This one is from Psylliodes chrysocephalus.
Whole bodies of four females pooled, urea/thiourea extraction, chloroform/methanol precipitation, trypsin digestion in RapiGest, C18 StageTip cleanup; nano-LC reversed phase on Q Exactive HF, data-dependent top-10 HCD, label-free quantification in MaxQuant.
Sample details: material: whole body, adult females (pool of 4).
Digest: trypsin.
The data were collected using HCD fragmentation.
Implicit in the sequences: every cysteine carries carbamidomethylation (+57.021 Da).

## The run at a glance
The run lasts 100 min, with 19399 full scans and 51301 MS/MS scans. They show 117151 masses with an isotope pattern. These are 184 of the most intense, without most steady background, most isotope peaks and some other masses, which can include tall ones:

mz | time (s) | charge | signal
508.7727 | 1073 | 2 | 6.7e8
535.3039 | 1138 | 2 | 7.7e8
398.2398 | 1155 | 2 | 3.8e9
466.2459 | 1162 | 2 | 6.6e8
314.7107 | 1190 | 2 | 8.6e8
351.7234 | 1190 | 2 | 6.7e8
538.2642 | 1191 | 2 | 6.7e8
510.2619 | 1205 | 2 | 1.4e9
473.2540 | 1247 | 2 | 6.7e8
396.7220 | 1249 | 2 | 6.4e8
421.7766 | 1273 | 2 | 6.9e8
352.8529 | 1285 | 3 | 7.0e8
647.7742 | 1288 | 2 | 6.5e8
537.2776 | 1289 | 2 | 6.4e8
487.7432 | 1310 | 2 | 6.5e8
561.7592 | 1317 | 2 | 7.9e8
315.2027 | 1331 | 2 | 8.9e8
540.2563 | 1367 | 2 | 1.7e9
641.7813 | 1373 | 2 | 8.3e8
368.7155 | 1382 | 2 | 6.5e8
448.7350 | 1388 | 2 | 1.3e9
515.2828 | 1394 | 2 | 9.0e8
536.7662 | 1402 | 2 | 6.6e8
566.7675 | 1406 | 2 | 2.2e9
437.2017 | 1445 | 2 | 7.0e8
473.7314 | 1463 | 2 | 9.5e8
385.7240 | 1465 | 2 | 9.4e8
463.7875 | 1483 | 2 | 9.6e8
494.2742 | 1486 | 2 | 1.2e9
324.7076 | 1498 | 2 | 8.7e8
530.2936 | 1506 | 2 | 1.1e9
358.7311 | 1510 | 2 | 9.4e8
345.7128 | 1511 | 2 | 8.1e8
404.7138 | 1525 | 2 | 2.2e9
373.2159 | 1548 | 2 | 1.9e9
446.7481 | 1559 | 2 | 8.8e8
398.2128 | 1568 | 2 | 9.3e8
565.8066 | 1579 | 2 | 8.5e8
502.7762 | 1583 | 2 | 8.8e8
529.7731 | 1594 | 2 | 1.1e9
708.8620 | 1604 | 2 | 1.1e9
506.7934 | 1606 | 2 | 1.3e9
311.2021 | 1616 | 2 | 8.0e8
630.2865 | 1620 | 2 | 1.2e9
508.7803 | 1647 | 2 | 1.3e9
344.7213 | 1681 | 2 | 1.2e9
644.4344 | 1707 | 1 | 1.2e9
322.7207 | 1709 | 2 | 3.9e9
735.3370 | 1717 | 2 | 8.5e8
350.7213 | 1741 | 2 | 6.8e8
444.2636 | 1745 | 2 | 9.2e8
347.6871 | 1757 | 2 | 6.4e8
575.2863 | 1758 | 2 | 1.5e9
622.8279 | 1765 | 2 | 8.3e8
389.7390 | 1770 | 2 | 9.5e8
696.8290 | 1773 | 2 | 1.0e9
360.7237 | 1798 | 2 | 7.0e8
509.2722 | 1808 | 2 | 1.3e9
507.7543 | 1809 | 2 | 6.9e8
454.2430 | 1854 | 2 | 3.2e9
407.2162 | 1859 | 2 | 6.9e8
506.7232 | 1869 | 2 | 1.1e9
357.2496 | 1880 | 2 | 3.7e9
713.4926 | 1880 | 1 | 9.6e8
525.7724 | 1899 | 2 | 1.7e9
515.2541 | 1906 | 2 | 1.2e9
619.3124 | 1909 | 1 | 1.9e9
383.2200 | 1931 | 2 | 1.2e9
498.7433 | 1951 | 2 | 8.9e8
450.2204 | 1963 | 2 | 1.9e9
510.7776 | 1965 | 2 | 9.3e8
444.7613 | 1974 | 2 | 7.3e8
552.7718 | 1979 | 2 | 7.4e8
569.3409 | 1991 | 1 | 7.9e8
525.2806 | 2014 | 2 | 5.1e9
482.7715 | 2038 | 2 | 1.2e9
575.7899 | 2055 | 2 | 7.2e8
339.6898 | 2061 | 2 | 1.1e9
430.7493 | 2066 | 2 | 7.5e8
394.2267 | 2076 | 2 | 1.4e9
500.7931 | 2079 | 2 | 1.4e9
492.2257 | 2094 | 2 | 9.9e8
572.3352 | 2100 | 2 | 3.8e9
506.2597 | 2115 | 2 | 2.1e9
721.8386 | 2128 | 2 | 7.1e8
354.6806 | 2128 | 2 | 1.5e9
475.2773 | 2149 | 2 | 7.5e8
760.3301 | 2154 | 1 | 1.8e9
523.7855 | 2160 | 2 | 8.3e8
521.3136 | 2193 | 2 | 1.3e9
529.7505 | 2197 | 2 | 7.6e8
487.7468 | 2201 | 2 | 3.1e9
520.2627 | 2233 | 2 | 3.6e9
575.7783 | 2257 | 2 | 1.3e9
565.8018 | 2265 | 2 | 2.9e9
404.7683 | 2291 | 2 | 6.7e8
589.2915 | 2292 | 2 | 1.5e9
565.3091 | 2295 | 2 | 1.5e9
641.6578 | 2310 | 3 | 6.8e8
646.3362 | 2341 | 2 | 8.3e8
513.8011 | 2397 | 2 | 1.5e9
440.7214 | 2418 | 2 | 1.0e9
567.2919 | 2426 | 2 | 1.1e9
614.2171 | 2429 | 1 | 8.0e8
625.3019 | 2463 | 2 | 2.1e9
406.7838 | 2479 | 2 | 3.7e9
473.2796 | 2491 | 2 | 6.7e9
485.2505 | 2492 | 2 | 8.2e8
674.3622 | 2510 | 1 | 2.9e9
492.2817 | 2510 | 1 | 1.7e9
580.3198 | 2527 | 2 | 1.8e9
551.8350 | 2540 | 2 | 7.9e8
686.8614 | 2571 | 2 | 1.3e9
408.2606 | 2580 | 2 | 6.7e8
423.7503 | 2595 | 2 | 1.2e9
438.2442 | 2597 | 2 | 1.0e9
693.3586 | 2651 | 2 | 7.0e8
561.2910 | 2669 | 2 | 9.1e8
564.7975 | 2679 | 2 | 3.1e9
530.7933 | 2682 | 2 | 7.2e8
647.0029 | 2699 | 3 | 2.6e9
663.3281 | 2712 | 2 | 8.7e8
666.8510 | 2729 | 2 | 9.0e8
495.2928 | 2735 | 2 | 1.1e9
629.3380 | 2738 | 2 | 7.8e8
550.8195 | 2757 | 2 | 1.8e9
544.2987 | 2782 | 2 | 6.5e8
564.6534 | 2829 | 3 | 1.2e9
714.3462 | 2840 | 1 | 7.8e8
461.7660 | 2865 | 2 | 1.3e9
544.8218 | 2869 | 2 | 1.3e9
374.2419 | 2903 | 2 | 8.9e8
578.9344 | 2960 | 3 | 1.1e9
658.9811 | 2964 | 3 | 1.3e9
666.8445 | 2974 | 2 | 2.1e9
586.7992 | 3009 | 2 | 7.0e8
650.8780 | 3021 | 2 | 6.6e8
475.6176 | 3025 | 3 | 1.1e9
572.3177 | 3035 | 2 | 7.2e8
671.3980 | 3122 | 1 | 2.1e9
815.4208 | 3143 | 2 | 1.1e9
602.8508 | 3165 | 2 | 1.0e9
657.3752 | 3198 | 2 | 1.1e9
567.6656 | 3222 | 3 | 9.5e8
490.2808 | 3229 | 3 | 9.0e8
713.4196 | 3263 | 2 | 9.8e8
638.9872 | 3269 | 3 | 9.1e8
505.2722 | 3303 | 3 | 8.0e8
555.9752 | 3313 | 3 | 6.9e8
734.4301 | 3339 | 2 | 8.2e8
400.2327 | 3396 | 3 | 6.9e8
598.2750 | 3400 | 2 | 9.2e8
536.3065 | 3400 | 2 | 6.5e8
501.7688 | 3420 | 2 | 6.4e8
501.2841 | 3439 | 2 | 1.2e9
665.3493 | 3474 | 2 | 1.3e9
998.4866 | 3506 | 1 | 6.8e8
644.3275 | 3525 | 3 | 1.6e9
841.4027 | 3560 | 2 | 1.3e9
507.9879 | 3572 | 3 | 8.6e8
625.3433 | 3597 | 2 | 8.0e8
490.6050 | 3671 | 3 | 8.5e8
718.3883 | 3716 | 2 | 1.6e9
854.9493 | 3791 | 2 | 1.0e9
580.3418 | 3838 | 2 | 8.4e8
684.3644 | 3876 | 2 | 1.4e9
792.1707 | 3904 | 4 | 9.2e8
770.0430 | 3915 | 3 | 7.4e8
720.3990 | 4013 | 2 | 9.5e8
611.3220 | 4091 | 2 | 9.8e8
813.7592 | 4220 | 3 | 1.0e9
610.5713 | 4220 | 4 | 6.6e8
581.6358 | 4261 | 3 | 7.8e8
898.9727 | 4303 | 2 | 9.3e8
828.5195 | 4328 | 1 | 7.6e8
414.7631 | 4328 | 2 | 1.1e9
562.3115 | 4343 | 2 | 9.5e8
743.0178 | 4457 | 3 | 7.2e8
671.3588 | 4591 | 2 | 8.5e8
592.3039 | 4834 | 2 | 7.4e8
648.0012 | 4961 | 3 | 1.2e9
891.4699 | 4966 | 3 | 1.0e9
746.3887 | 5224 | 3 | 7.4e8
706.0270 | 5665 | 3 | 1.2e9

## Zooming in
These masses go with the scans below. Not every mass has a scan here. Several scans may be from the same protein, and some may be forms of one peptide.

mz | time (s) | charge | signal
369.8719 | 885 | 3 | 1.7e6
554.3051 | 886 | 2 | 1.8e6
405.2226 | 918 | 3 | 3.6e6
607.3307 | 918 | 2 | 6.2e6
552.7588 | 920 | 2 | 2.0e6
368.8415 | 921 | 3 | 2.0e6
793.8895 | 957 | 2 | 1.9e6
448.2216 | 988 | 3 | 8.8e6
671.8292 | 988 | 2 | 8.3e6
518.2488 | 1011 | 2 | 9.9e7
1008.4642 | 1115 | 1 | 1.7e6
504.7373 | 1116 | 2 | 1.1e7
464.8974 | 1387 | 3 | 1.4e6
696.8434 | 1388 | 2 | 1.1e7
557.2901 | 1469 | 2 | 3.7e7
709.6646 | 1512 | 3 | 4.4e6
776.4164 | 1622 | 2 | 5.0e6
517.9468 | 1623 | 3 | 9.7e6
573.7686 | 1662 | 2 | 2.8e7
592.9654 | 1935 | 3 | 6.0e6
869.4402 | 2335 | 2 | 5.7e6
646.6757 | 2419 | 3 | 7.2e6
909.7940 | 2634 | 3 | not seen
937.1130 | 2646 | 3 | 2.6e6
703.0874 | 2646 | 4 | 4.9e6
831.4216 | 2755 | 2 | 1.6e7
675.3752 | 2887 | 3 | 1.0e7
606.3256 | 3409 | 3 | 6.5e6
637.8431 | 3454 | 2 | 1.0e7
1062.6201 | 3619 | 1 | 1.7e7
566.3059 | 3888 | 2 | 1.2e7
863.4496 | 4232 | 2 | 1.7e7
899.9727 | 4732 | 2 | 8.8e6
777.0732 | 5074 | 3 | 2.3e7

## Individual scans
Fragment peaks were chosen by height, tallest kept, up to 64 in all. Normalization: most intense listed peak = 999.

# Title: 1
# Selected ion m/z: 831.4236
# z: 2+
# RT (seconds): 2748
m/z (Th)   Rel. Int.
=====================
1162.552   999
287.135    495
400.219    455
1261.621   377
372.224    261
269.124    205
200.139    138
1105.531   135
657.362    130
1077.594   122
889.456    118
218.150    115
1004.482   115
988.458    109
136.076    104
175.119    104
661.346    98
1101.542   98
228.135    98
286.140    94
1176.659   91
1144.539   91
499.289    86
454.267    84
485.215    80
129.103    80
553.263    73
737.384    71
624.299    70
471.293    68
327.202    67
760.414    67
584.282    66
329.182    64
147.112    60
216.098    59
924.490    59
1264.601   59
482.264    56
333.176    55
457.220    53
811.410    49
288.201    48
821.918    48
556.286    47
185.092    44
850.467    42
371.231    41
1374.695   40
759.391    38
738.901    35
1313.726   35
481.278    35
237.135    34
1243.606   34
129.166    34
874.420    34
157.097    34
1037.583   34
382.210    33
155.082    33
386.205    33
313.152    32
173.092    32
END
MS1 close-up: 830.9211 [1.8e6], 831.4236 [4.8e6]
Top hit: ATNLVGTDEVNCVLR isolated at M+1 (prob. 0.99)
Protein: Titin (PSYICH_LOCUS13344, A0A9P0D1M7)
Marked peaks: 1162.552 [y10], 287.135 [b3], 400.219 [b4], 1261.621 [y11], 372.224 [a4], 269.124 [b3-H2O], 200.139 [int(NL-CO)], 1105.531 [y9], 657.362 [b7], 889.456 [y7], 1004.482 [y8], 175.119 [y1], 661.346 [y5], 228.135 [int(NL)], 1144.539 [y10-H2O], 499.289 [b5], 129.103 [int(VG-CO)], 553.263 [y9^2], 471.293 [a5], 327.202 [int(NLV)], 760.414 [y6], 329.182 [int(TNL)], 216.098 [int(TN)], 482.264 [b5-NH3], 288.201 [y2], 821.918 [prec-H2O^2], 371.231 [int(LVGT)], 1374.695 [y12], 481.278 [b5-H2O], 1243.606 [y11-H2O], 157.097 [int(VG)], 382.210 [b4-H2O], 155.082 [b2-H2O], 173.092 [b2]

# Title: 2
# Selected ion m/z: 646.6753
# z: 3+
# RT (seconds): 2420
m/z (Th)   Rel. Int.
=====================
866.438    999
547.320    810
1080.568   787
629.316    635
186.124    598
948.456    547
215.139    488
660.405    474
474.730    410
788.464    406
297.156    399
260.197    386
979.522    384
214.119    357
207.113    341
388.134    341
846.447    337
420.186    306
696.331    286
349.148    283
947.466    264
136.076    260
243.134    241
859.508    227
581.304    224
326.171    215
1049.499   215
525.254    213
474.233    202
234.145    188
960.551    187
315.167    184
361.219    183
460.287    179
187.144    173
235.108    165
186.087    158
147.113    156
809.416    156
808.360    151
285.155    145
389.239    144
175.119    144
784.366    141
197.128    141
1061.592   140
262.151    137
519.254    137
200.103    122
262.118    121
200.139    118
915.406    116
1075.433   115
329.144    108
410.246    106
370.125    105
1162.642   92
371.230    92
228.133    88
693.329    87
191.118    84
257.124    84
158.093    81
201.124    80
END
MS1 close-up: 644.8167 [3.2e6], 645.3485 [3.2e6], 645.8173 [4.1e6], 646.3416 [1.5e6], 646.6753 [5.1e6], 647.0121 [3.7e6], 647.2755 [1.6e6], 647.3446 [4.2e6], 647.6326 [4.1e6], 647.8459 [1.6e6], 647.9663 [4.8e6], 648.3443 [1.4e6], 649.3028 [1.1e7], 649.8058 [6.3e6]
Top hit: AYNAVGQATTTAQLSVVSR isolated at M+1 (prob. 0.99)
Protein: Titin (PSYICH_LOCUS13344, A0A9P0D1M7)
Marked peaks: 547.320 [y5], 660.405 [y6], 788.464 [y7], 207.113 [a2], 420.186 [b4], 349.148 [b3], 136.076 [Y immonium], 859.508 [y8], 960.551 [y9], 361.219 [y3], 460.287 [y4], 235.108 [b2], 285.155 [int(NAV)], 175.119 [y1], 1061.592 [y10], 262.151 [y2], 519.254 [b5], 1162.642 [y11], 228.133 [int(AVG)], 257.124 [int(GQA)], 158.093 [y1-NH3]

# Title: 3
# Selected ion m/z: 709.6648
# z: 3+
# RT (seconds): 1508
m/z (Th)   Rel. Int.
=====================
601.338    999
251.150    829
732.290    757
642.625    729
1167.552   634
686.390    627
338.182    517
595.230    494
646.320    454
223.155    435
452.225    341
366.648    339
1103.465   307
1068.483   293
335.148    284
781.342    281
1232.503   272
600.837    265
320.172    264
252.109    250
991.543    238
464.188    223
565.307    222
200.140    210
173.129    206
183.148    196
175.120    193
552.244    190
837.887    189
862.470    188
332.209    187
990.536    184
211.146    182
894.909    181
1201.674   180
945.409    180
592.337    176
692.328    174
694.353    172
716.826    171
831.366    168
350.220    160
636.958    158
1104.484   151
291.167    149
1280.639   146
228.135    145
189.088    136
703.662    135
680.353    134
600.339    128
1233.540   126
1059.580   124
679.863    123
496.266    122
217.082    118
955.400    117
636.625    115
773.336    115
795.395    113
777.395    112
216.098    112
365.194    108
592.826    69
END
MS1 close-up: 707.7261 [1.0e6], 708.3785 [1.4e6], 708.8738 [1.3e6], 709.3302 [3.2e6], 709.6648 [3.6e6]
Top hit: SLHNIETVEGTNVHMECR isolated at M+1 (prob. 0.99)
Protein: Titin (PSYICH_LOCUS13344, A0A9P0D1M7)
Marked peaks: 732.290 [y5], 642.625 [y16^3], 338.182 [b3], 595.230 [y4], 452.225 [b4], 366.648 [y5^2], 1103.465 [y9], 335.148 [y2], 781.342 [y13^2], 1232.503 [y10], 320.172 [b3-H2O], 464.188 [y3], 565.307 [b5], 173.129 [a2], 175.120 [y1], 552.244 [y9^2], 837.887 [y14^2], 894.909 [y15^2], 945.409 [y7], 694.353 [b6], 716.826 [y12^2], 831.366 [y6], 703.662 [prec-NH3^3], 795.395 [b7], 777.395 [b7-H2O], 365.194 [int(LHN)]

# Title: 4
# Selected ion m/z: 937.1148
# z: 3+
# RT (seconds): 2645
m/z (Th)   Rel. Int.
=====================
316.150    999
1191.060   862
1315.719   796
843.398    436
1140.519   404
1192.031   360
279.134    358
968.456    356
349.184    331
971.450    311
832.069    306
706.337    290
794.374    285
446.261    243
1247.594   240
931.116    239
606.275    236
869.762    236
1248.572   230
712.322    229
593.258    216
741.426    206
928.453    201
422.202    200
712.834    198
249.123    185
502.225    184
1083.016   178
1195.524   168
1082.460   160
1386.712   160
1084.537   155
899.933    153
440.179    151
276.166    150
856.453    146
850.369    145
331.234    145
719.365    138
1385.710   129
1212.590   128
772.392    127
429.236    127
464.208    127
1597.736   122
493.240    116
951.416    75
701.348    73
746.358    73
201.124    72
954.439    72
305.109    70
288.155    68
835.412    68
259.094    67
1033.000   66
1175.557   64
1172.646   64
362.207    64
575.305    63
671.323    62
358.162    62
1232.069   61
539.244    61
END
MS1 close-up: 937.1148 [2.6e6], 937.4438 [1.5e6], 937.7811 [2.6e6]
Top hit: SDIITDTQHEQSLEQIQHLEDSSR (prob. 0.99)
Protein: Titin (PSYICH_LOCUS13344, A0A9P0D1M7)
Marked peaks: 316.150 [b3], 1191.060 [y20^2], 843.398 [y7], 1140.519 [b10], 968.456 [y16^2], 349.184 [y3], 971.450 [y8], 832.069 [y21^3], 706.337 [y6], 1247.594 [y21^2], 931.116 [prec-H2O^3], 869.762 [y22^3], 593.258 [y5], 422.202 [y7^2], 1083.016 [y18^2], 1084.537 [y9], 899.933 [y15^2], 1212.590 [y10], 429.236 [b4], 464.208 [y4], 1597.736 [b14], 746.358 [b7], 201.124 [int(SL)], 288.155 [a3], 835.412 [y14^2], 671.323 [y11^2], 358.162 [int(LED)]

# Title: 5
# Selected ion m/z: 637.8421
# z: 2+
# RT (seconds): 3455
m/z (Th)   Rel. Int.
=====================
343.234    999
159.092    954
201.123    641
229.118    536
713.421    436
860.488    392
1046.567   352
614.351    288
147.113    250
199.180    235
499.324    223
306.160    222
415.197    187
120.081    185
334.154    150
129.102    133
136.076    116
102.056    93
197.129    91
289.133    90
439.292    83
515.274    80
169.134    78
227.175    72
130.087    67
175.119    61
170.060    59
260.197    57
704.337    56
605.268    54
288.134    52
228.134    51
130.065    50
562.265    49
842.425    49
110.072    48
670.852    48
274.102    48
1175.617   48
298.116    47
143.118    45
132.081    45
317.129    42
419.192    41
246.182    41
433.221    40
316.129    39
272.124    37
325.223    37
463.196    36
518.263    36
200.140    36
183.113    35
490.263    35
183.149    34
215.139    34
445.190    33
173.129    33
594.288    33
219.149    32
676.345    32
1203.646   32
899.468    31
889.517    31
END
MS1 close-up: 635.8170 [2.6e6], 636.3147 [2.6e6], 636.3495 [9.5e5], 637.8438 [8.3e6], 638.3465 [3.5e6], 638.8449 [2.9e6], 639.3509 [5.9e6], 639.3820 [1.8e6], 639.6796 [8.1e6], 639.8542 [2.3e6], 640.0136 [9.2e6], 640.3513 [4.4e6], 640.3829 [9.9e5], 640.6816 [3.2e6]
Top hit: VEWFVN[+0.9840]GVPVK (prob. 0.99)
Protein: Titin (PSYICH_LOCUS13344, A0A9P0D1M7)
Marked peaks: 343.234 [y3], 159.092 [W immonium], 201.123 [a2], 229.118 [b2], 713.421 [y7], 860.488 [y8], 1046.567 [y9], 614.351 [y6], 147.113 [y1], 499.324 [y5], 306.160 [int(WF-CO)], 415.197 [b3], 120.081 [F immonium], 334.154 [int(WF)], 129.102 [y1-H2O], 102.056 [E immonium], 197.129 [int(VP)], 515.274 [y9-NH3^2], 169.134 [int(VP-CO)], 130.087 [y1-NH3], 288.134 [int(EW-CO)], 562.265 [b4], 1175.617 [y10], 419.192 [int(FVN[+0.9840]G)], 246.182 [y2], 433.221 [int(WFV)], 316.129 [int(EW)], 272.124 [int(VN[+0.9840]G)], 325.223 [y3-H2O], 463.196 [int(EWF)], 445.190 [int(EWF-H2O)]

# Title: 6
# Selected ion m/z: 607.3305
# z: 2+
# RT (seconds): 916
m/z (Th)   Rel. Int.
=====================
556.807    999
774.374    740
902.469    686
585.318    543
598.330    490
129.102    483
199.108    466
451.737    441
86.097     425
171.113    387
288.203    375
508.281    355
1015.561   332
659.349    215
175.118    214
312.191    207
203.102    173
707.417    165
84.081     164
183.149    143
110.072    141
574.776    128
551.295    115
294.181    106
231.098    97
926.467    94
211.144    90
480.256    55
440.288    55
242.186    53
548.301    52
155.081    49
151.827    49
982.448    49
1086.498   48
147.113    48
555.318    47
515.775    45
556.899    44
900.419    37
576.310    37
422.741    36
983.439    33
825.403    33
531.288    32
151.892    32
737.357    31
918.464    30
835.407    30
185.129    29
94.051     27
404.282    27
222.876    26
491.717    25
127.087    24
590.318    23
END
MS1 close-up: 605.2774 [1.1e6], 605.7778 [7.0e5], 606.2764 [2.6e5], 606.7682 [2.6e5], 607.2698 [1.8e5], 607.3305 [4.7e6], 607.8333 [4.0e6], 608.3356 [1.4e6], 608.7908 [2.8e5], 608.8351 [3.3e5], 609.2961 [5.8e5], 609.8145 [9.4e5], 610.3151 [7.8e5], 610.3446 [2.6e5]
Top hit: TPIKDQNEIR (prob. 0.99)
Protein: Titin (PSYICH_LOCUS13344, A0A9P0D1M7)
Marked peaks: 556.807 [y9^2], 774.374 [y6], 902.469 [y7], 598.330 [prec-H2O^2], 199.108 [b2], 451.737 [y7^2], 86.097 [L/I immonium], 171.113 [a2], 288.203 [y2], 508.281 [y8^2], 1015.561 [y8], 659.349 [y5], 175.118 [y1], 312.191 [b3], 84.081 [K-NH3 immonium], 183.149 [int(PI-CO)], 294.181 [b3-H2O], 926.467 [b8], 211.144 [int(PI)], 440.288 [b4], 242.186 [int(IK)], 548.301 [y9-NH3^2], 555.318 [b5], 531.288 [y4]

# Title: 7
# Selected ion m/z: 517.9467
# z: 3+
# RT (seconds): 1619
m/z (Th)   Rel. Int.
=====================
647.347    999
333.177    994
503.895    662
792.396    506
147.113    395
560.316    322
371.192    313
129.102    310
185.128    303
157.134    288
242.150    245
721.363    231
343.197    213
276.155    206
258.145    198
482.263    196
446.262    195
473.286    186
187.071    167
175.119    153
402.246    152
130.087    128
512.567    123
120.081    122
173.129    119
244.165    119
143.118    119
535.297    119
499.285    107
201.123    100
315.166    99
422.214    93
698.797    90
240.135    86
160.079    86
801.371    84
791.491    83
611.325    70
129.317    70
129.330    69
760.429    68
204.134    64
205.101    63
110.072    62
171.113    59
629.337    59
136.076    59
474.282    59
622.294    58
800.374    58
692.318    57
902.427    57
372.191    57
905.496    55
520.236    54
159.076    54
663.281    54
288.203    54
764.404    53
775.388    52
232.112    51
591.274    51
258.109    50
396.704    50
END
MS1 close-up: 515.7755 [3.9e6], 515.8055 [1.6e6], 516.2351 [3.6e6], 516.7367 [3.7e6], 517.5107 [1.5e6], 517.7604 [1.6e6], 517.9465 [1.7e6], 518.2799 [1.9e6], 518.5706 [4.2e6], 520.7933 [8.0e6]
Top hit: AVNHLGEAISSANIR (prob. 0.99)
Protein: Titin (PSYICH_LOCUS13344, A0A9P0D1M7)
Marked peaks: 647.347 [y6], 792.396 [b8], 560.316 [y5], 371.192 [int(LGEA)], 721.363 [b7], 473.286 [y4], 175.119 [y1], 402.246 [y3], 143.118 [a2], 535.297 [b5], 422.214 [b4], 760.429 [y7], 110.072 [H immonium], 171.113 [b2], 629.337 [y6-H2O], 288.203 [y2], 764.404 [a8], 258.109 [int(GEA)], 396.704 [b8^2]

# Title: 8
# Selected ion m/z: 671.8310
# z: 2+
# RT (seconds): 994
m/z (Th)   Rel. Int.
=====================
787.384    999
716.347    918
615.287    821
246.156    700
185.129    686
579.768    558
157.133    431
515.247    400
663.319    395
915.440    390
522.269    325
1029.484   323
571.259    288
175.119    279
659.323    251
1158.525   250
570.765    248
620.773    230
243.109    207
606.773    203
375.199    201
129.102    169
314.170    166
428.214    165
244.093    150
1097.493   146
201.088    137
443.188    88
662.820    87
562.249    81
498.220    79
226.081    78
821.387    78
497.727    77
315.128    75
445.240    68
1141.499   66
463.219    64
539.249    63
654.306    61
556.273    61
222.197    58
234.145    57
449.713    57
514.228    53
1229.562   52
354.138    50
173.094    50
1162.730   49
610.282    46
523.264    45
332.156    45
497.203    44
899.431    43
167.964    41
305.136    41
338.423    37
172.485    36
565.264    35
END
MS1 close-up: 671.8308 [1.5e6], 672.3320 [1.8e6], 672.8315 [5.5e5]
Top hit: IAENQAGHFEAR (prob. 0.99)
Protein: Titin (PSYICH_LOCUS13344, A0A9P0D1M7)
Marked peaks: 787.384 [y7], 716.347 [y6], 615.287 [y11^2], 246.156 [y2], 185.129 [b2], 579.768 [y10^2], 157.133 [a2], 515.247 [y9^2], 663.319 [prec-NH3^2], 915.440 [y8], 522.269 [y4], 1029.484 [y9], 571.259 [y10-NH3^2], 175.119 [y1], 659.323 [y5], 1158.525 [y10], 570.765 [y10-H2O^2], 243.109 [int(NQ)], 606.773 [y11-NH3^2], 375.199 [y3], 314.170 [b3], 428.214 [b4], 244.093 [int(EN)], 1097.493 [b10], 201.088 [int(AE)], 443.188 [int(AENQ)], 662.820 [prec-H2O^2], 226.081 [int(EN-H2O)], 821.387 [b8], 315.128 [int(AEN)], 1141.499 [y10-NH3], 539.249 [b5-NH3], 556.273 [b5], 449.713 [y8-NH3^2], 1229.562 [y11], 173.094 [int(AE-CO)], 610.282 [b6-NH3]

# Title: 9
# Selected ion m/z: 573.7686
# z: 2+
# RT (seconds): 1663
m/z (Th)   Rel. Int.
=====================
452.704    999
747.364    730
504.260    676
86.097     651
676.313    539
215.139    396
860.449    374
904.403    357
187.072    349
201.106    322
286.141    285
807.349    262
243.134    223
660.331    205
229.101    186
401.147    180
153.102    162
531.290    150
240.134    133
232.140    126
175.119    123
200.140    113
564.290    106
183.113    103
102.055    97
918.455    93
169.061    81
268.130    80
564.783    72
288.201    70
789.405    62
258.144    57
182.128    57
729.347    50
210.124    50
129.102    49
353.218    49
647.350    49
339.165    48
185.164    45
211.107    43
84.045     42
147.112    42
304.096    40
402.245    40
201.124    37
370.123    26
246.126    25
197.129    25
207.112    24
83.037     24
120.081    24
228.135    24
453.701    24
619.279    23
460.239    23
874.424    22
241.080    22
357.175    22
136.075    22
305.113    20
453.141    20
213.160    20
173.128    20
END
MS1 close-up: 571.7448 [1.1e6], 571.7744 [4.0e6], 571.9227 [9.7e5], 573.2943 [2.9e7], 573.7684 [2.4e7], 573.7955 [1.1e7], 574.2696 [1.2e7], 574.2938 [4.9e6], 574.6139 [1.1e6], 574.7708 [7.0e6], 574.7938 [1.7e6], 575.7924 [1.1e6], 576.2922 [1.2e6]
Top hit: LEPMGDPTMR (prob. 0.99)
Protein: Titin (PSYICH_LOCUS13344, A0A9P0D1M7)
Marked peaks: 452.704 [y8^2], 504.260 [y4], 86.097 [L/I immonium], 676.313 [y6], 215.139 [a2], 904.403 [y8], 201.106 [int(PM-CO)], 807.349 [y7], 243.134 [b2], 229.101 [int(PM)], 401.147 [int(PMGD)], 175.119 [y1], 102.055 [E immonium], 84.045 [E-H2O immonium], 304.096 [int(MGD)]
Further peaks fit a co-eluting peptide: EGVLSEENLR [z=2] - 187.072 [b2], 286.141 [b3], 288.201 [y2], 402.245 [y3], 531.290 [y4], 660.331 [y5], 747.364 [y6], 860.449 [y7]

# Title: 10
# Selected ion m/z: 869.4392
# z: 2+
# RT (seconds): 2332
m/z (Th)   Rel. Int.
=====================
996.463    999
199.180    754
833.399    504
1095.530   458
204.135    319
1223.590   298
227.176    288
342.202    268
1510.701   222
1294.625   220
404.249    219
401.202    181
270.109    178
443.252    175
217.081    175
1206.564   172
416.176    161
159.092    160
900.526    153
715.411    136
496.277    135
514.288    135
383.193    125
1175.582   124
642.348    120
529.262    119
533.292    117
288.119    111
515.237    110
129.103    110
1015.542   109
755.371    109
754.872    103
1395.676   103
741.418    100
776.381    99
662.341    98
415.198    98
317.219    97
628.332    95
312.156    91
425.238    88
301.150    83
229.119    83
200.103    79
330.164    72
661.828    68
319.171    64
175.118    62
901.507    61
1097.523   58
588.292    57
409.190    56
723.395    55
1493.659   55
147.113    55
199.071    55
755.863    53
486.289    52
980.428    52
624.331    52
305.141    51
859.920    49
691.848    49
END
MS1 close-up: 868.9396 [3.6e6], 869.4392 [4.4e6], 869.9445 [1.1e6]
Top hit: VEWFCN[+0.9840]GKPVTVGSR isolated at M+1 (prob. 0.65); or none of these (prob. 0.35)
Protein: Titin (PSYICH_LOCUS13344, A0A9P0D1M7), if the peptide is right
Marked peaks: 159.092 [W immonium], 900.526 [y9], 715.411 [y7], 1175.582 [y11], 1015.542 [y10], 755.371 [y13^2 M+1], 754.872 [y13^2], 415.198 [b3], 229.119 [b2], 661.828 [y12^2], 319.171 [y3], 175.118 [y1], 588.292 [y11^2], 859.920 [prec-H2O^2]

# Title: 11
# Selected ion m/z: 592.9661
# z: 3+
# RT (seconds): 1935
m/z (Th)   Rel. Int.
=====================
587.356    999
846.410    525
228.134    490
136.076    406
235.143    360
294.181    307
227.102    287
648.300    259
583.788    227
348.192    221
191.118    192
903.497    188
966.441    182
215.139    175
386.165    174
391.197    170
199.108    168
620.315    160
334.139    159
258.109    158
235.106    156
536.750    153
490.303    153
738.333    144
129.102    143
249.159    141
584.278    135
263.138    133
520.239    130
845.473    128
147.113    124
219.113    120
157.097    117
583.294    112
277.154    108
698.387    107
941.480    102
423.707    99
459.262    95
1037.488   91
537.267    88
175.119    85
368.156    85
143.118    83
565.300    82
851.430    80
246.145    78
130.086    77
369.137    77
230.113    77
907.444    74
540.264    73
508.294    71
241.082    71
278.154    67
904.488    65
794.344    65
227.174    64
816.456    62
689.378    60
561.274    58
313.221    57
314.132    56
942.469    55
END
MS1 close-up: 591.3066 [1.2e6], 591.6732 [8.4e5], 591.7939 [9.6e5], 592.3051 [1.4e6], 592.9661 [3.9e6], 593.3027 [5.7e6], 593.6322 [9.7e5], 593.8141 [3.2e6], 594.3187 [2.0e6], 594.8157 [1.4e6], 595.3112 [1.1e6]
Top hit: YVQEQPESTQPPVFK (prob. 0.99)
Protein: Titin (PSYICH_LOCUS13344, A0A9P0D1M7)
Marked peaks: 587.356 [y5], 136.076 [Y immonium], 235.143 [a2], 294.181 [y2], 648.300 [b5], 903.497 [y8], 386.165 [int(QEQ)], 391.197 [b3], 620.315 [y11-H2O^2], 490.303 [y4], 129.102 [y1-H2O], 263.138 [b2], 520.239 [b4], 147.113 [y1], 277.154 [y2-NH3], 698.387 [y6-NH3], 368.156 [int(QEQ-H2O)], 565.300 [y10^2], 130.086 [y1-NH3], 816.456 [y7], 314.132 [int(PES)]

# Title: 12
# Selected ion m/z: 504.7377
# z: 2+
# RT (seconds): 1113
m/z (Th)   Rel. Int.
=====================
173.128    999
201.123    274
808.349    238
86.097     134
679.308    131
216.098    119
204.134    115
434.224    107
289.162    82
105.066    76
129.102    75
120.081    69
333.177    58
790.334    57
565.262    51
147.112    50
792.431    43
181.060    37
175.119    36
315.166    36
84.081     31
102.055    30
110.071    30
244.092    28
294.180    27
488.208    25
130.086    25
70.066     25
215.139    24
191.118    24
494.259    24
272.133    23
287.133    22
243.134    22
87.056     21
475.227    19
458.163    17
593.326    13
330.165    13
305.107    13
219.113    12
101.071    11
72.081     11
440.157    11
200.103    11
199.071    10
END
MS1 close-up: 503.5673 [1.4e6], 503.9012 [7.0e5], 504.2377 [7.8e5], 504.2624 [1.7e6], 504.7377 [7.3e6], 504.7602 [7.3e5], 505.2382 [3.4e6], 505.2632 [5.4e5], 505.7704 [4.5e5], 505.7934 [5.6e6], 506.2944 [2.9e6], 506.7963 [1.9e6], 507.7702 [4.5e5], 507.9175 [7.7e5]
Top hit: SLENMTEGK (prob. 0.99)
Protein: Titin (PSYICH_LOCUS13344, A0A9P0D1M7)
Marked peaks: 173.128 [a2], 201.123 [b2], 808.349 [y7], 86.097 [L/I immonium], 679.308 [y6], 216.098 [int(EN-CO)], 204.134 [y2], 434.224 [y4], 129.102 [y1-H2O], 333.177 [y3], 790.334 [y7-H2O], 565.262 [y5], 147.112 [y1], 315.166 [y3-H2O], 84.081 [K-NH3 immonium], 102.055 [E immonium], 244.092 [int(EN)], 130.086 [y1-NH3], 215.139 [int(LE-CO)], 243.134 [int(LE)], 87.056 [N immonium], 330.165 [b3]

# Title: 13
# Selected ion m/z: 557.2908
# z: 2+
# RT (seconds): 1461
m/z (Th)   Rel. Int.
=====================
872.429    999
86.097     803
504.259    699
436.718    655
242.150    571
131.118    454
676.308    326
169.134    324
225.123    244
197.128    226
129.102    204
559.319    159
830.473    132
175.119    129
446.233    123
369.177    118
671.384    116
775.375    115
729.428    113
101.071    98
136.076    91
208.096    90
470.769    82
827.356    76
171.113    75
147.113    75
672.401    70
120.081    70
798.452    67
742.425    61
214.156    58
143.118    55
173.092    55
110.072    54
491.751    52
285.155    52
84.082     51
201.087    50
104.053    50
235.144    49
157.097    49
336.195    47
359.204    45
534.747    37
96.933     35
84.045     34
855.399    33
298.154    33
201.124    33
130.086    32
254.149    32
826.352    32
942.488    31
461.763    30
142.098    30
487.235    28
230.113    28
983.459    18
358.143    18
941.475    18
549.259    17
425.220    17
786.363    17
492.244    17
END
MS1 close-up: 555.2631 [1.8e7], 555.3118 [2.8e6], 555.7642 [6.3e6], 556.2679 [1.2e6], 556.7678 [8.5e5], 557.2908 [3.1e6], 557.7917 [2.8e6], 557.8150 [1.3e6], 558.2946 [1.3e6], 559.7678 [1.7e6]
Top hit: LQPVGDPTMR (prob. 0.99)
Protein: Titin (PSYICH_LOCUS13344, A0A9P0D1M7)
Marked peaks: 872.429 [y8], 86.097 [L/I immonium], 504.259 [y4], 436.718 [y8^2], 242.150 [b2], 676.308 [y6], 169.134 [int(PV-CO)], 225.123 [b2-NH3], 197.128 [int(PV)], 175.119 [y1], 369.177 [int(PVGD)], 775.375 [y7], 101.071 [Q immonium], 214.156 [a2], 104.053 [M immonium], 84.045 [Q-NH3 immonium], 855.399 [y8-NH3], 254.149 [int(PVG)], 487.235 [y4-NH3], 983.459 [y9-NH3]
Further peaks fit a co-eluting peptide: GVQTGIISPSR [z=2] - 157.097 [b2], 285.155 [b3], 359.204 [y3], 446.233 [y4], 559.319 [y5], 672.401 [y6], 729.428 [y7], 830.473 [y8]

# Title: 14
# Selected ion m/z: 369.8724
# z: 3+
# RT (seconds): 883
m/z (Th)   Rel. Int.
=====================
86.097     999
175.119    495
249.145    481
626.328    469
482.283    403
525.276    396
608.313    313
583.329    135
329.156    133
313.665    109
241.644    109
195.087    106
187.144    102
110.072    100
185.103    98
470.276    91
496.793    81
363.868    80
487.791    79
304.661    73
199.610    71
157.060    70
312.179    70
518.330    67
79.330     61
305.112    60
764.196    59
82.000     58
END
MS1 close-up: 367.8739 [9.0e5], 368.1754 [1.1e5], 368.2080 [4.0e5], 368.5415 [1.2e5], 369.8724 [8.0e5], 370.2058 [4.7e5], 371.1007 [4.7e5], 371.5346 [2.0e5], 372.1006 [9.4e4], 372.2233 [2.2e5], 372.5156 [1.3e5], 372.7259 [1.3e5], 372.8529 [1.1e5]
Top hit: N[+0.9840]GRPVTIGHR (prob. 0.99)
Protein: Titin (PSYICH_LOCUS13344, A0A9P0D1M7)
Marked peaks: 86.097 [L/I immonium], 175.119 [y1], 626.328 [b6], 482.283 [y4], 525.276 [b5], 608.313 [b6-H2O], 583.329 [y5], 329.156 [b3], 313.665 [b6^2], 241.644 [y4^2], 195.087 [int(GH)], 110.072 [H immonium], 185.103 [y3^2], 496.793 [y9^2], 363.868 [prec-H2O^3], 487.791 [y9-H2O^2], 304.661 [b6-H2O^2], 312.179 [y2]

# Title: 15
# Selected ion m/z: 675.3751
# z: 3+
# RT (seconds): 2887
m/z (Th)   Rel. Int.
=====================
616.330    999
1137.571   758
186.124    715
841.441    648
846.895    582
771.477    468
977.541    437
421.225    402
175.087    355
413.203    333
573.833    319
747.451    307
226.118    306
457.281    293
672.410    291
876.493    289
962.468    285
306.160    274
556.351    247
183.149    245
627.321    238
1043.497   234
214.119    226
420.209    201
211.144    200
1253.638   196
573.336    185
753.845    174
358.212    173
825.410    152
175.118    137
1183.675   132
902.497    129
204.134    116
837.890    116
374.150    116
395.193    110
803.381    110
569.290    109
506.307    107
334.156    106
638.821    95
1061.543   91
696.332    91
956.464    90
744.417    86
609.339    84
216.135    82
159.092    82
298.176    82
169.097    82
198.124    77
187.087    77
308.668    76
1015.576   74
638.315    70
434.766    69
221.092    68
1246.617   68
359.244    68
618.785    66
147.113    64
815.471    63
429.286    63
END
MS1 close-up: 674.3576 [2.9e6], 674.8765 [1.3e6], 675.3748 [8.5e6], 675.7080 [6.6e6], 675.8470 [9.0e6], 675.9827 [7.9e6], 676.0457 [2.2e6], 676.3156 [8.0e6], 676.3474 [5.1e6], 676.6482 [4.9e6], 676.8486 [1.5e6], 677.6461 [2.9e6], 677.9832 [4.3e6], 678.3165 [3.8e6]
Top hit: SKPIFVVPLSDPQPVSEGK (prob. 0.99)
Protein: Titin (PSYICH_LOCUS13344, A0A9P0D1M7)
Marked peaks: 616.330 [y6], 186.124 [y2-H2O], 841.441 [y8], 771.477 [b7], 421.225 [y8^2], 413.203 [int(PLSD)], 457.281 [int(PIFV)], 672.410 [b6], 556.351 [int(PIFVV)], 627.321 [y12^2], 1043.497 [y10], 420.209 [y4], 1253.638 [y12], 573.336 [b5], 358.212 [int(PIF)], 1183.675 [b11], 204.134 [y2], 956.464 [y9], 744.417 [b14-H2O^2], 216.135 [b2], 298.176 [int(PLS)], 198.124 [b2-H2O], 308.668 [y6^2], 638.315 [int(PLSDPQ)], 434.766 [b8^2], 147.113 [y1]
Further peaks fit a co-eluting peptide: NVCTEAGLFAIR [z=2] - 175.118 [y1], 214.119 [b2], 374.150 [b3], 506.307 [y4], 747.451 [y7], 876.493 [y8], 977.541 [y9], 1137.571 [y10]

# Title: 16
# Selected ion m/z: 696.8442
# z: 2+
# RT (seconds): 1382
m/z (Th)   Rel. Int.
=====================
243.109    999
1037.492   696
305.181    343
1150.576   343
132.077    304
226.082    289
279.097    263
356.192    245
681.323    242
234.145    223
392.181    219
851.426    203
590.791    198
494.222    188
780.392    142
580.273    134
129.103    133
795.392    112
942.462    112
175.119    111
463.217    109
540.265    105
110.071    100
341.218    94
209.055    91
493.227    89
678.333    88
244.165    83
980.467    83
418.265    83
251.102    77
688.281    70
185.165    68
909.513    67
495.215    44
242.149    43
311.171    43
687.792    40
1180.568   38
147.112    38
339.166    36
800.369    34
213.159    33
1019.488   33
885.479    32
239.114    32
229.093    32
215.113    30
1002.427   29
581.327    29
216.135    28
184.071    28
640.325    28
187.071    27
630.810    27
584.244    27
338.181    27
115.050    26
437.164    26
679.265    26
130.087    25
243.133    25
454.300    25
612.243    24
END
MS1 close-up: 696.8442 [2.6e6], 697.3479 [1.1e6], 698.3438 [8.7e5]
Top hit: NQLGEAVTSCSVK (prob. 0.95)
Protein: Titin (PSYICH_LOCUS13344, A0A9P0D1M7)
Marked peaks: 243.109 [b2], 1037.492 [y10], 1150.576 [y11], 226.082 [b2-NH3], 356.192 [b3], 681.323 [y6], 851.426 [y8], 780.392 [y7], 580.273 [y5], 129.103 [y1-H2O], 795.392 [b8-H2O], 980.467 [y9], 242.149 [int(QL)], 147.112 [y1], 339.166 [b3-NH3], 1019.488 [y10-H2O], 215.113 [a2], 187.071 [int(GE)], 630.810 [y12-H2O^2], 338.181 [b3-H2O], 130.087 [y1-NH3]

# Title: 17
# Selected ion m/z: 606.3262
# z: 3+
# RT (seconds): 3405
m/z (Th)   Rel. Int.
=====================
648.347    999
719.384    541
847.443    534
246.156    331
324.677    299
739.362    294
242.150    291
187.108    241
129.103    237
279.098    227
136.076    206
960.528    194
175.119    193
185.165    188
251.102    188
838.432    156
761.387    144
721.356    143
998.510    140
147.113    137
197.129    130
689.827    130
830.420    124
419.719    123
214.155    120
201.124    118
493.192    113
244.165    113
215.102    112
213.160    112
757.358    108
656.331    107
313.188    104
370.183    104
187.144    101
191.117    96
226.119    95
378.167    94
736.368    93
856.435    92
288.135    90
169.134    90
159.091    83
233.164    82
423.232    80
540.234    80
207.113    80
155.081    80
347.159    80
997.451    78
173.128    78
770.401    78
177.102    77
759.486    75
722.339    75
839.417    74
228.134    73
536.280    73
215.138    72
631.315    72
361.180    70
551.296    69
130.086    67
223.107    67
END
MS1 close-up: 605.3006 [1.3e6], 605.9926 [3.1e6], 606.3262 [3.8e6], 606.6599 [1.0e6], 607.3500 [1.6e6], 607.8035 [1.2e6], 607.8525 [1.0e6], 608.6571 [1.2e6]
Top hit: QIAEDVTVLQAPQFTR isolated at M+1 (prob. 0.99)
Protein: Titin (PSYICH_LOCUS13344, A0A9P0D1M7)
Marked peaks: 648.347 [y5], 719.384 [y6], 847.443 [y7], 324.677 [y5^2], 739.362 [b7-H2O], 242.150 [b2], 187.108 [int(DV-CO)], 960.528 [y8], 175.119 [y1], 185.165 [int(VL-CO)], 838.432 [b8-H2O], 830.420 [y7-NH3], 214.155 [a2], 201.124 [int(VT)], 215.102 [int(DV)], 213.160 [int(VL)], 656.331 [b6], 313.188 [b3], 226.119 [int(PQ)], 856.435 [b8], 423.232 [y3], 540.234 [b5-NH3], 173.128 [int(VT-CO)], 839.417 [b8-NH3], 631.315 [y5-NH3], 551.296 [y4]

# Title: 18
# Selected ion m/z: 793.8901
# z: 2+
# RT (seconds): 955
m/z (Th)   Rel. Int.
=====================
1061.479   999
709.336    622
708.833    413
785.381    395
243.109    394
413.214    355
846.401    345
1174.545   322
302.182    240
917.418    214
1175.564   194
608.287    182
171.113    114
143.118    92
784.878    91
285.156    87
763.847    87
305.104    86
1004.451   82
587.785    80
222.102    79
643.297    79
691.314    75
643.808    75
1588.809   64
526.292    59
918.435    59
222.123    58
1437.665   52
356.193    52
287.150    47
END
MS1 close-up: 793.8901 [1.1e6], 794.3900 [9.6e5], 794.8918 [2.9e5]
Top hit: AVNQLGSAHTSSCVR (prob. 0.99)
Protein: Titin (PSYICH_LOCUS13344, A0A9P0D1M7)
Marked peaks: 1061.479 [y10], 709.336 [y6], 708.833 [y13^2], 785.381 [prec-NH3^2], 243.109 [int(NQ)], 413.214 [b4], 846.401 [y7], 1174.545 [y11], 917.418 [y8], 608.287 [y5], 171.113 [b2], 143.118 [a2], 784.878 [prec-H2O^2], 285.156 [b3], 1004.451 [y9], 587.785 [y11^2], 643.297 [y12-NH3^2], 691.314 [y6-H2O], 526.292 [b5], 356.193 [int(NQL)]

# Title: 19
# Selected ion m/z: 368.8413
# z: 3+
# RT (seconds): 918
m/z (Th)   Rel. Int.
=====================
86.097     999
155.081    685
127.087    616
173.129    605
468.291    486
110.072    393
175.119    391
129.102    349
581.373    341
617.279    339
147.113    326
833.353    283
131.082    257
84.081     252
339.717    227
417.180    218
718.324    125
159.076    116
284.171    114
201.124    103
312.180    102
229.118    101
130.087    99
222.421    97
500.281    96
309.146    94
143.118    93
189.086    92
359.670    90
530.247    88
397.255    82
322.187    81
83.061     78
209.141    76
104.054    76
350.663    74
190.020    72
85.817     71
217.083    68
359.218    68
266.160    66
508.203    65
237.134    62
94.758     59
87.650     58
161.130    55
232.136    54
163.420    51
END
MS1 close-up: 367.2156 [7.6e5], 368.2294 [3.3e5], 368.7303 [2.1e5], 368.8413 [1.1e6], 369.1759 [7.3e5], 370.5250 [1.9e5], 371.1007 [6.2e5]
Top hit: ASIDTSSMHR (prob. 0.99)
Protein: Titin (PSYICH_LOCUS13344, A0A9P0D1M7)
Marked peaks: 86.097 [L/I immonium], 110.072 [H immonium], 175.119 [y1], 617.279 [y5], 833.353 [y7], 131.082 [a2], 417.180 [y7^2], 718.324 [y6], 159.076 [b2], 312.180 [y2], 309.146 [y5^2], 359.670 [y6^2], 530.247 [y4], 104.054 [M immonium], 350.663 [y6-H2O^2]

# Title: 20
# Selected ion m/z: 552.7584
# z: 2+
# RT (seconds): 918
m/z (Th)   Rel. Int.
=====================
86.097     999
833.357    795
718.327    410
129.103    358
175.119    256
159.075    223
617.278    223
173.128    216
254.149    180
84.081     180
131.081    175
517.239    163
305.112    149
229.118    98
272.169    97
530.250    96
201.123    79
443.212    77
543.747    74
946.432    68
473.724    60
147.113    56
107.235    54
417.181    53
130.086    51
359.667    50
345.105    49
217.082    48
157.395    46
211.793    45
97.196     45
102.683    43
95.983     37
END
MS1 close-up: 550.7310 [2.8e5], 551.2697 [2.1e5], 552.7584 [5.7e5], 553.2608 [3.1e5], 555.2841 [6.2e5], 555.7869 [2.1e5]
The same neutral mass as scan 19, at another charge and at about the same time. The peaks in common include that scan's b2, y1, y4, y5, y6, y6^2, y7 and y7^2.
Top hit: ASIDTSSMHR (prob. 0.99)
Protein: Titin (PSYICH_LOCUS13344, A0A9P0D1M7)
Marked peaks: 86.097 [L/I immonium], 833.357 [y7], 718.327 [y6], 175.119 [y1], 159.075 [b2], 617.278 [y5], 173.128 [int(SI-CO)], 254.149 [b3-H2O], 131.081 [a2], 517.239 [y9^2], 229.118 [int(ID)], 530.250 [y4], 201.123 [int(SI)], 443.212 [y3], 543.747 [prec-H2O^2], 946.432 [y8], 473.724 [y8^2], 417.181 [y7^2], 359.667 [y6^2], 217.082 [int(DT)]

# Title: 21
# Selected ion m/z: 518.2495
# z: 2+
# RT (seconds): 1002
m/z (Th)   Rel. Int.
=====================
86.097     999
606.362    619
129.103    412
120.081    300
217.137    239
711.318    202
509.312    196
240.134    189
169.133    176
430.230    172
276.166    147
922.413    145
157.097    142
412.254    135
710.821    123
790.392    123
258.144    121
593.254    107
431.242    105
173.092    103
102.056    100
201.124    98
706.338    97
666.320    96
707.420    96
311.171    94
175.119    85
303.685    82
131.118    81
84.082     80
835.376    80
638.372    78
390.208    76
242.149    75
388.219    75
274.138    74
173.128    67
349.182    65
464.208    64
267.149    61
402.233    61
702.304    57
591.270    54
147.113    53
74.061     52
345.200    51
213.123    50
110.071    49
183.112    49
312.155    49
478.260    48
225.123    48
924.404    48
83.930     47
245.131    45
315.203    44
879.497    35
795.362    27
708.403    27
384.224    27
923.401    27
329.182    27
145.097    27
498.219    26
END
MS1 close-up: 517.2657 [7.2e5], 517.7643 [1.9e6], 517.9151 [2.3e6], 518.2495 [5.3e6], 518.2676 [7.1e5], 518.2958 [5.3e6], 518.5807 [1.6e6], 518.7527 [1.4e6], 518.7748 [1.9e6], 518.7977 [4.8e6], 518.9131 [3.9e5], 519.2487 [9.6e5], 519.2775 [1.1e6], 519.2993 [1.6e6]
Top hit: ISELEDSSR (prob. 0.99)
Protein: Titin (PSYICH_LOCUS13344, A0A9P0D1M7)
Marked peaks: 86.097 [L/I immonium], 922.413 [y8], 593.254 [y5], 102.056 [E immonium], 201.124 [b2], 706.338 [y6], 175.119 [y1], 835.376 [y7], 173.128 [a2], 349.182 [y3], 464.208 [y4], 183.112 [b2-H2O], 312.155 [b3-H2O]
Further peaks fit a co-eluting peptide: GVTATPPPPAK [z=2] - 147.113 [y1], 157.097 [b2], 258.144 [b3], 315.203 [y3], 329.182 [b4], 412.254 [y4], 430.230 [b5], 509.312 [y5], 606.362 [y6], 879.497 [y9]

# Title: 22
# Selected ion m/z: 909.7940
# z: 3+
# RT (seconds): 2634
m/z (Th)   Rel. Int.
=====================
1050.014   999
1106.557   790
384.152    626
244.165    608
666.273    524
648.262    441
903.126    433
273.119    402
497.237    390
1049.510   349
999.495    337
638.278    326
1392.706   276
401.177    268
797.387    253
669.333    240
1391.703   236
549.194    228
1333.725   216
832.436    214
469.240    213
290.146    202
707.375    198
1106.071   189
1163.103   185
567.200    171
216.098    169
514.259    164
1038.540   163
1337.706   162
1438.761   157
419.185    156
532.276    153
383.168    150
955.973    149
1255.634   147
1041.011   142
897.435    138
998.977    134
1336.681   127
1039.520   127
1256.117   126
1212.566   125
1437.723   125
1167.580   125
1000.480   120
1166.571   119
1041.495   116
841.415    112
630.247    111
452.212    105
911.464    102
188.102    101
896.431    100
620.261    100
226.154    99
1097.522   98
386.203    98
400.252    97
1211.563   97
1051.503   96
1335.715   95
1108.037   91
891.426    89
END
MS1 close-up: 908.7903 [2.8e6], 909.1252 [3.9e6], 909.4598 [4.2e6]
Top hit: QSGQIITSTQN[+0.9840]ETGLQQIQHLEDR isolated at M+2 (prob. 0.70); or QSGQIITSTQNETGLQQIQHLEDR isolated at M+3 (prob. 0.10); or none of these (prob. 0.20)
Protein: Titin (PSYICH_LOCUS13344, A0A9P0D1M7), if the peptide is right
Marked peaks (best match): 1050.014 [y18^2], 1106.557 [y19^2], 384.152 [b4-NH3], 903.126 [prec-H2O^3], 273.119 [b3], 497.237 [b5-NH3], 999.495 [y17^2], 401.177 [b4], 797.387 [y6], 669.333 [y5], 290.146 [y2], 1163.103 [y20^2], 216.098 [b2], 514.259 [b5], 1038.540 [y8], 419.185 [y3], 532.276 [y4], 383.168 [b4-H2O], 955.973 [y16^2], 1255.634 [y22^2], 1041.011 [y18-H2O^2], 1336.681 [y11], 1437.723 [y12], 1167.580 [y9 M+1], 1166.571 [y9], 1041.495 [y18-NH3^2], 841.415 [y14^2], 188.102 [a2], 896.431 [y15-H2O^2], 1097.522 [b20^2], 386.203 [int(SGQI)]

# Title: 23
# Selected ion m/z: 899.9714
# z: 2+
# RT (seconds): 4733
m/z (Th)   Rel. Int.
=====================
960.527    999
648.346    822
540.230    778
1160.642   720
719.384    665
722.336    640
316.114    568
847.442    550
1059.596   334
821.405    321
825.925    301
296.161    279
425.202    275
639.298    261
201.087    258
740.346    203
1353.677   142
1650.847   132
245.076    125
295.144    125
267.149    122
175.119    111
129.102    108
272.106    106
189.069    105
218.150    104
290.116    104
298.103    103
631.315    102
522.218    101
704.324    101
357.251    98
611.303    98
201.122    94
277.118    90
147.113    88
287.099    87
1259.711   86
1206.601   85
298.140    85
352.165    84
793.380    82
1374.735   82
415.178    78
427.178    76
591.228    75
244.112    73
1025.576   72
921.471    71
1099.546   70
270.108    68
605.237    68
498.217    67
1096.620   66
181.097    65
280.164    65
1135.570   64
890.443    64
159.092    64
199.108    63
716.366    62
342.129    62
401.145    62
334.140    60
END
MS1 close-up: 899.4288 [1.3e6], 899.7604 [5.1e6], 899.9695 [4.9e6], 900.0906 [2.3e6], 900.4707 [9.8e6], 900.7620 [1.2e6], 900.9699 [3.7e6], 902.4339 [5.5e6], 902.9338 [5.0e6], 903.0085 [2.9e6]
Top hit: [-17.0265]-QIAEDVTVLQAPQFTR (prob. 0.99)
Protein: Titin (PSYICH_LOCUS13344, A0A9P0D1M7)
Marked peaks: 960.527 [y8], 648.346 [y5], 540.230 [b5], 1160.642 [y10], 719.384 [y6], 722.336 [b7-H2O], 316.114 [int(AED)], 847.442 [y7], 1059.596 [y9], 821.405 [b8-H2O], 296.161 [b3], 425.202 [b4], 639.298 [b6], 201.087 [int(AE)], 740.346 [b7], 245.076 [int(ED)], 175.119 [y1], 298.103 [int(AED-H2O)], 631.315 [y5-NH3], 522.218 [b5-H2O], 611.303 [a6], 201.122 [int(VT)], 1259.711 [y11], 1374.735 [y12]

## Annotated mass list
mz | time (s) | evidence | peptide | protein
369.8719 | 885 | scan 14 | N[+0.9840]GRPVTIGHR | Titin (A0A9P0D1M7)
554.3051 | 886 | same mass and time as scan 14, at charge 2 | N[+0.9840]GRPVTIGHR | Titin (A0A9P0D1M7)
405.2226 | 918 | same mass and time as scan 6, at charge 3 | TPIKDQNEIR | Titin (A0A9P0D1M7)
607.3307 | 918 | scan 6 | TPIKDQNEIR | Titin (A0A9P0D1M7)
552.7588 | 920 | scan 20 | ASIDTSSMHR | Titin (A0A9P0D1M7)
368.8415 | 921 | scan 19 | ASIDTSSMHR | Titin (A0A9P0D1M7)
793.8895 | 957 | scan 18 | AVNQLGSAHTSSCVR | Titin (A0A9P0D1M7)
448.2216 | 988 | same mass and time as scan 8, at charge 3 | IAENQAGHFEAR | Titin (A0A9P0D1M7)
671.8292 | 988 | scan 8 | IAENQAGHFEAR | Titin (A0A9P0D1M7)
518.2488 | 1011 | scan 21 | ISELEDSSR | Titin (A0A9P0D1M7)
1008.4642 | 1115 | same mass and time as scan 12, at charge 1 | SLENMTEGK | Titin (A0A9P0D1M7)
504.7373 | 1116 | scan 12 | SLENMTEGK | Titin (A0A9P0D1M7)
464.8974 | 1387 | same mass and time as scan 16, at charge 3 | NQLGEAVTSCSVK | Titin (A0A9P0D1M7)
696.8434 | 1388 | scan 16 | NQLGEAVTSCSVK | Titin (A0A9P0D1M7)
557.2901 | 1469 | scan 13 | LQPVGDPTMR | Titin (A0A9P0D1M7)
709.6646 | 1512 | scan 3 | SLHNIETVEGTNVHMECR isolated at M+1 | Titin (A0A9P0D1M7)
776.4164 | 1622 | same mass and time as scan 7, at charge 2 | AVNHLGEAISSANIR | Titin (A0A9P0D1M7)
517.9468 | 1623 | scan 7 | AVNHLGEAISSANIR | Titin (A0A9P0D1M7)
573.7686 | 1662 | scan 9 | LEPMGDPTMR | Titin (A0A9P0D1M7)
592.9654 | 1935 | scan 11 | YVQEQPESTQPPVFK | Titin (A0A9P0D1M7)
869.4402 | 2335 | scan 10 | VEWFCN[+0.9840]GKPVTVGSR isolated at M+1 (uncertain) | Titin (A0A9P0D1M7), if the peptide is right
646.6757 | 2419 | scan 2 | AYNAVGQATTTAQLSVVSR isolated at M+1 | Titin (A0A9P0D1M7)
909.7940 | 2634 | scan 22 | QSGQIITSTQN[+0.9840]ETGLQQIQHLEDR isolated at M+2 (uncertain) | Titin (A0A9P0D1M7), if the peptide is right
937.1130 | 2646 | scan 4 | SDIITDTQHEQSLEQIQHLEDSSR | Titin (A0A9P0D1M7)
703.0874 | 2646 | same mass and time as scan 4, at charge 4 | SDIITDTQHEQSLEQIQHLEDSSR | Titin (A0A9P0D1M7)
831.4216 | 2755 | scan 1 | ATNLVGTDEVNCVLR isolated at M+1 | Titin (A0A9P0D1M7)
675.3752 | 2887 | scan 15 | SKPIFVVPLSDPQPVSEGK | Titin (A0A9P0D1M7)
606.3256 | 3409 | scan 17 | QIAEDVTVLQAPQFTR isolated at M+1 | Titin (A0A9P0D1M7)
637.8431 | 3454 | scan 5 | VEWFVN[+0.9840]GVPVK | Titin (A0A9P0D1M7)
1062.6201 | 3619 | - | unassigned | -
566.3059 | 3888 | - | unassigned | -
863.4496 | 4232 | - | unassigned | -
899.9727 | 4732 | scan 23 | [-17.0265]-QIAEDVTVLQAPQFTR | Titin (A0A9P0D1M7)
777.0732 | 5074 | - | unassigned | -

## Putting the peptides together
- Scans 1, 2, 3, 4, 5, 6, 7, 8, 9, 11, 12, 13, 14, 15, 16, 17, 18, 19, 20, 21 and 23: 19 peptides of Titin (PSYICH_LOCUS13344, A0A9P0D1M7). These scans cover residues 807-821, 858-882, 946-964, 1099-1108, 1135-1153, 1161-1170, 1214-1228, 1233-1256, 1260-1314, 1349-1361, 1412-1420, 1443-1452, 1481-1495, 1648-1656 and 1682-1693 of its 4818 residues. Scans 10 and 22 may belong here too.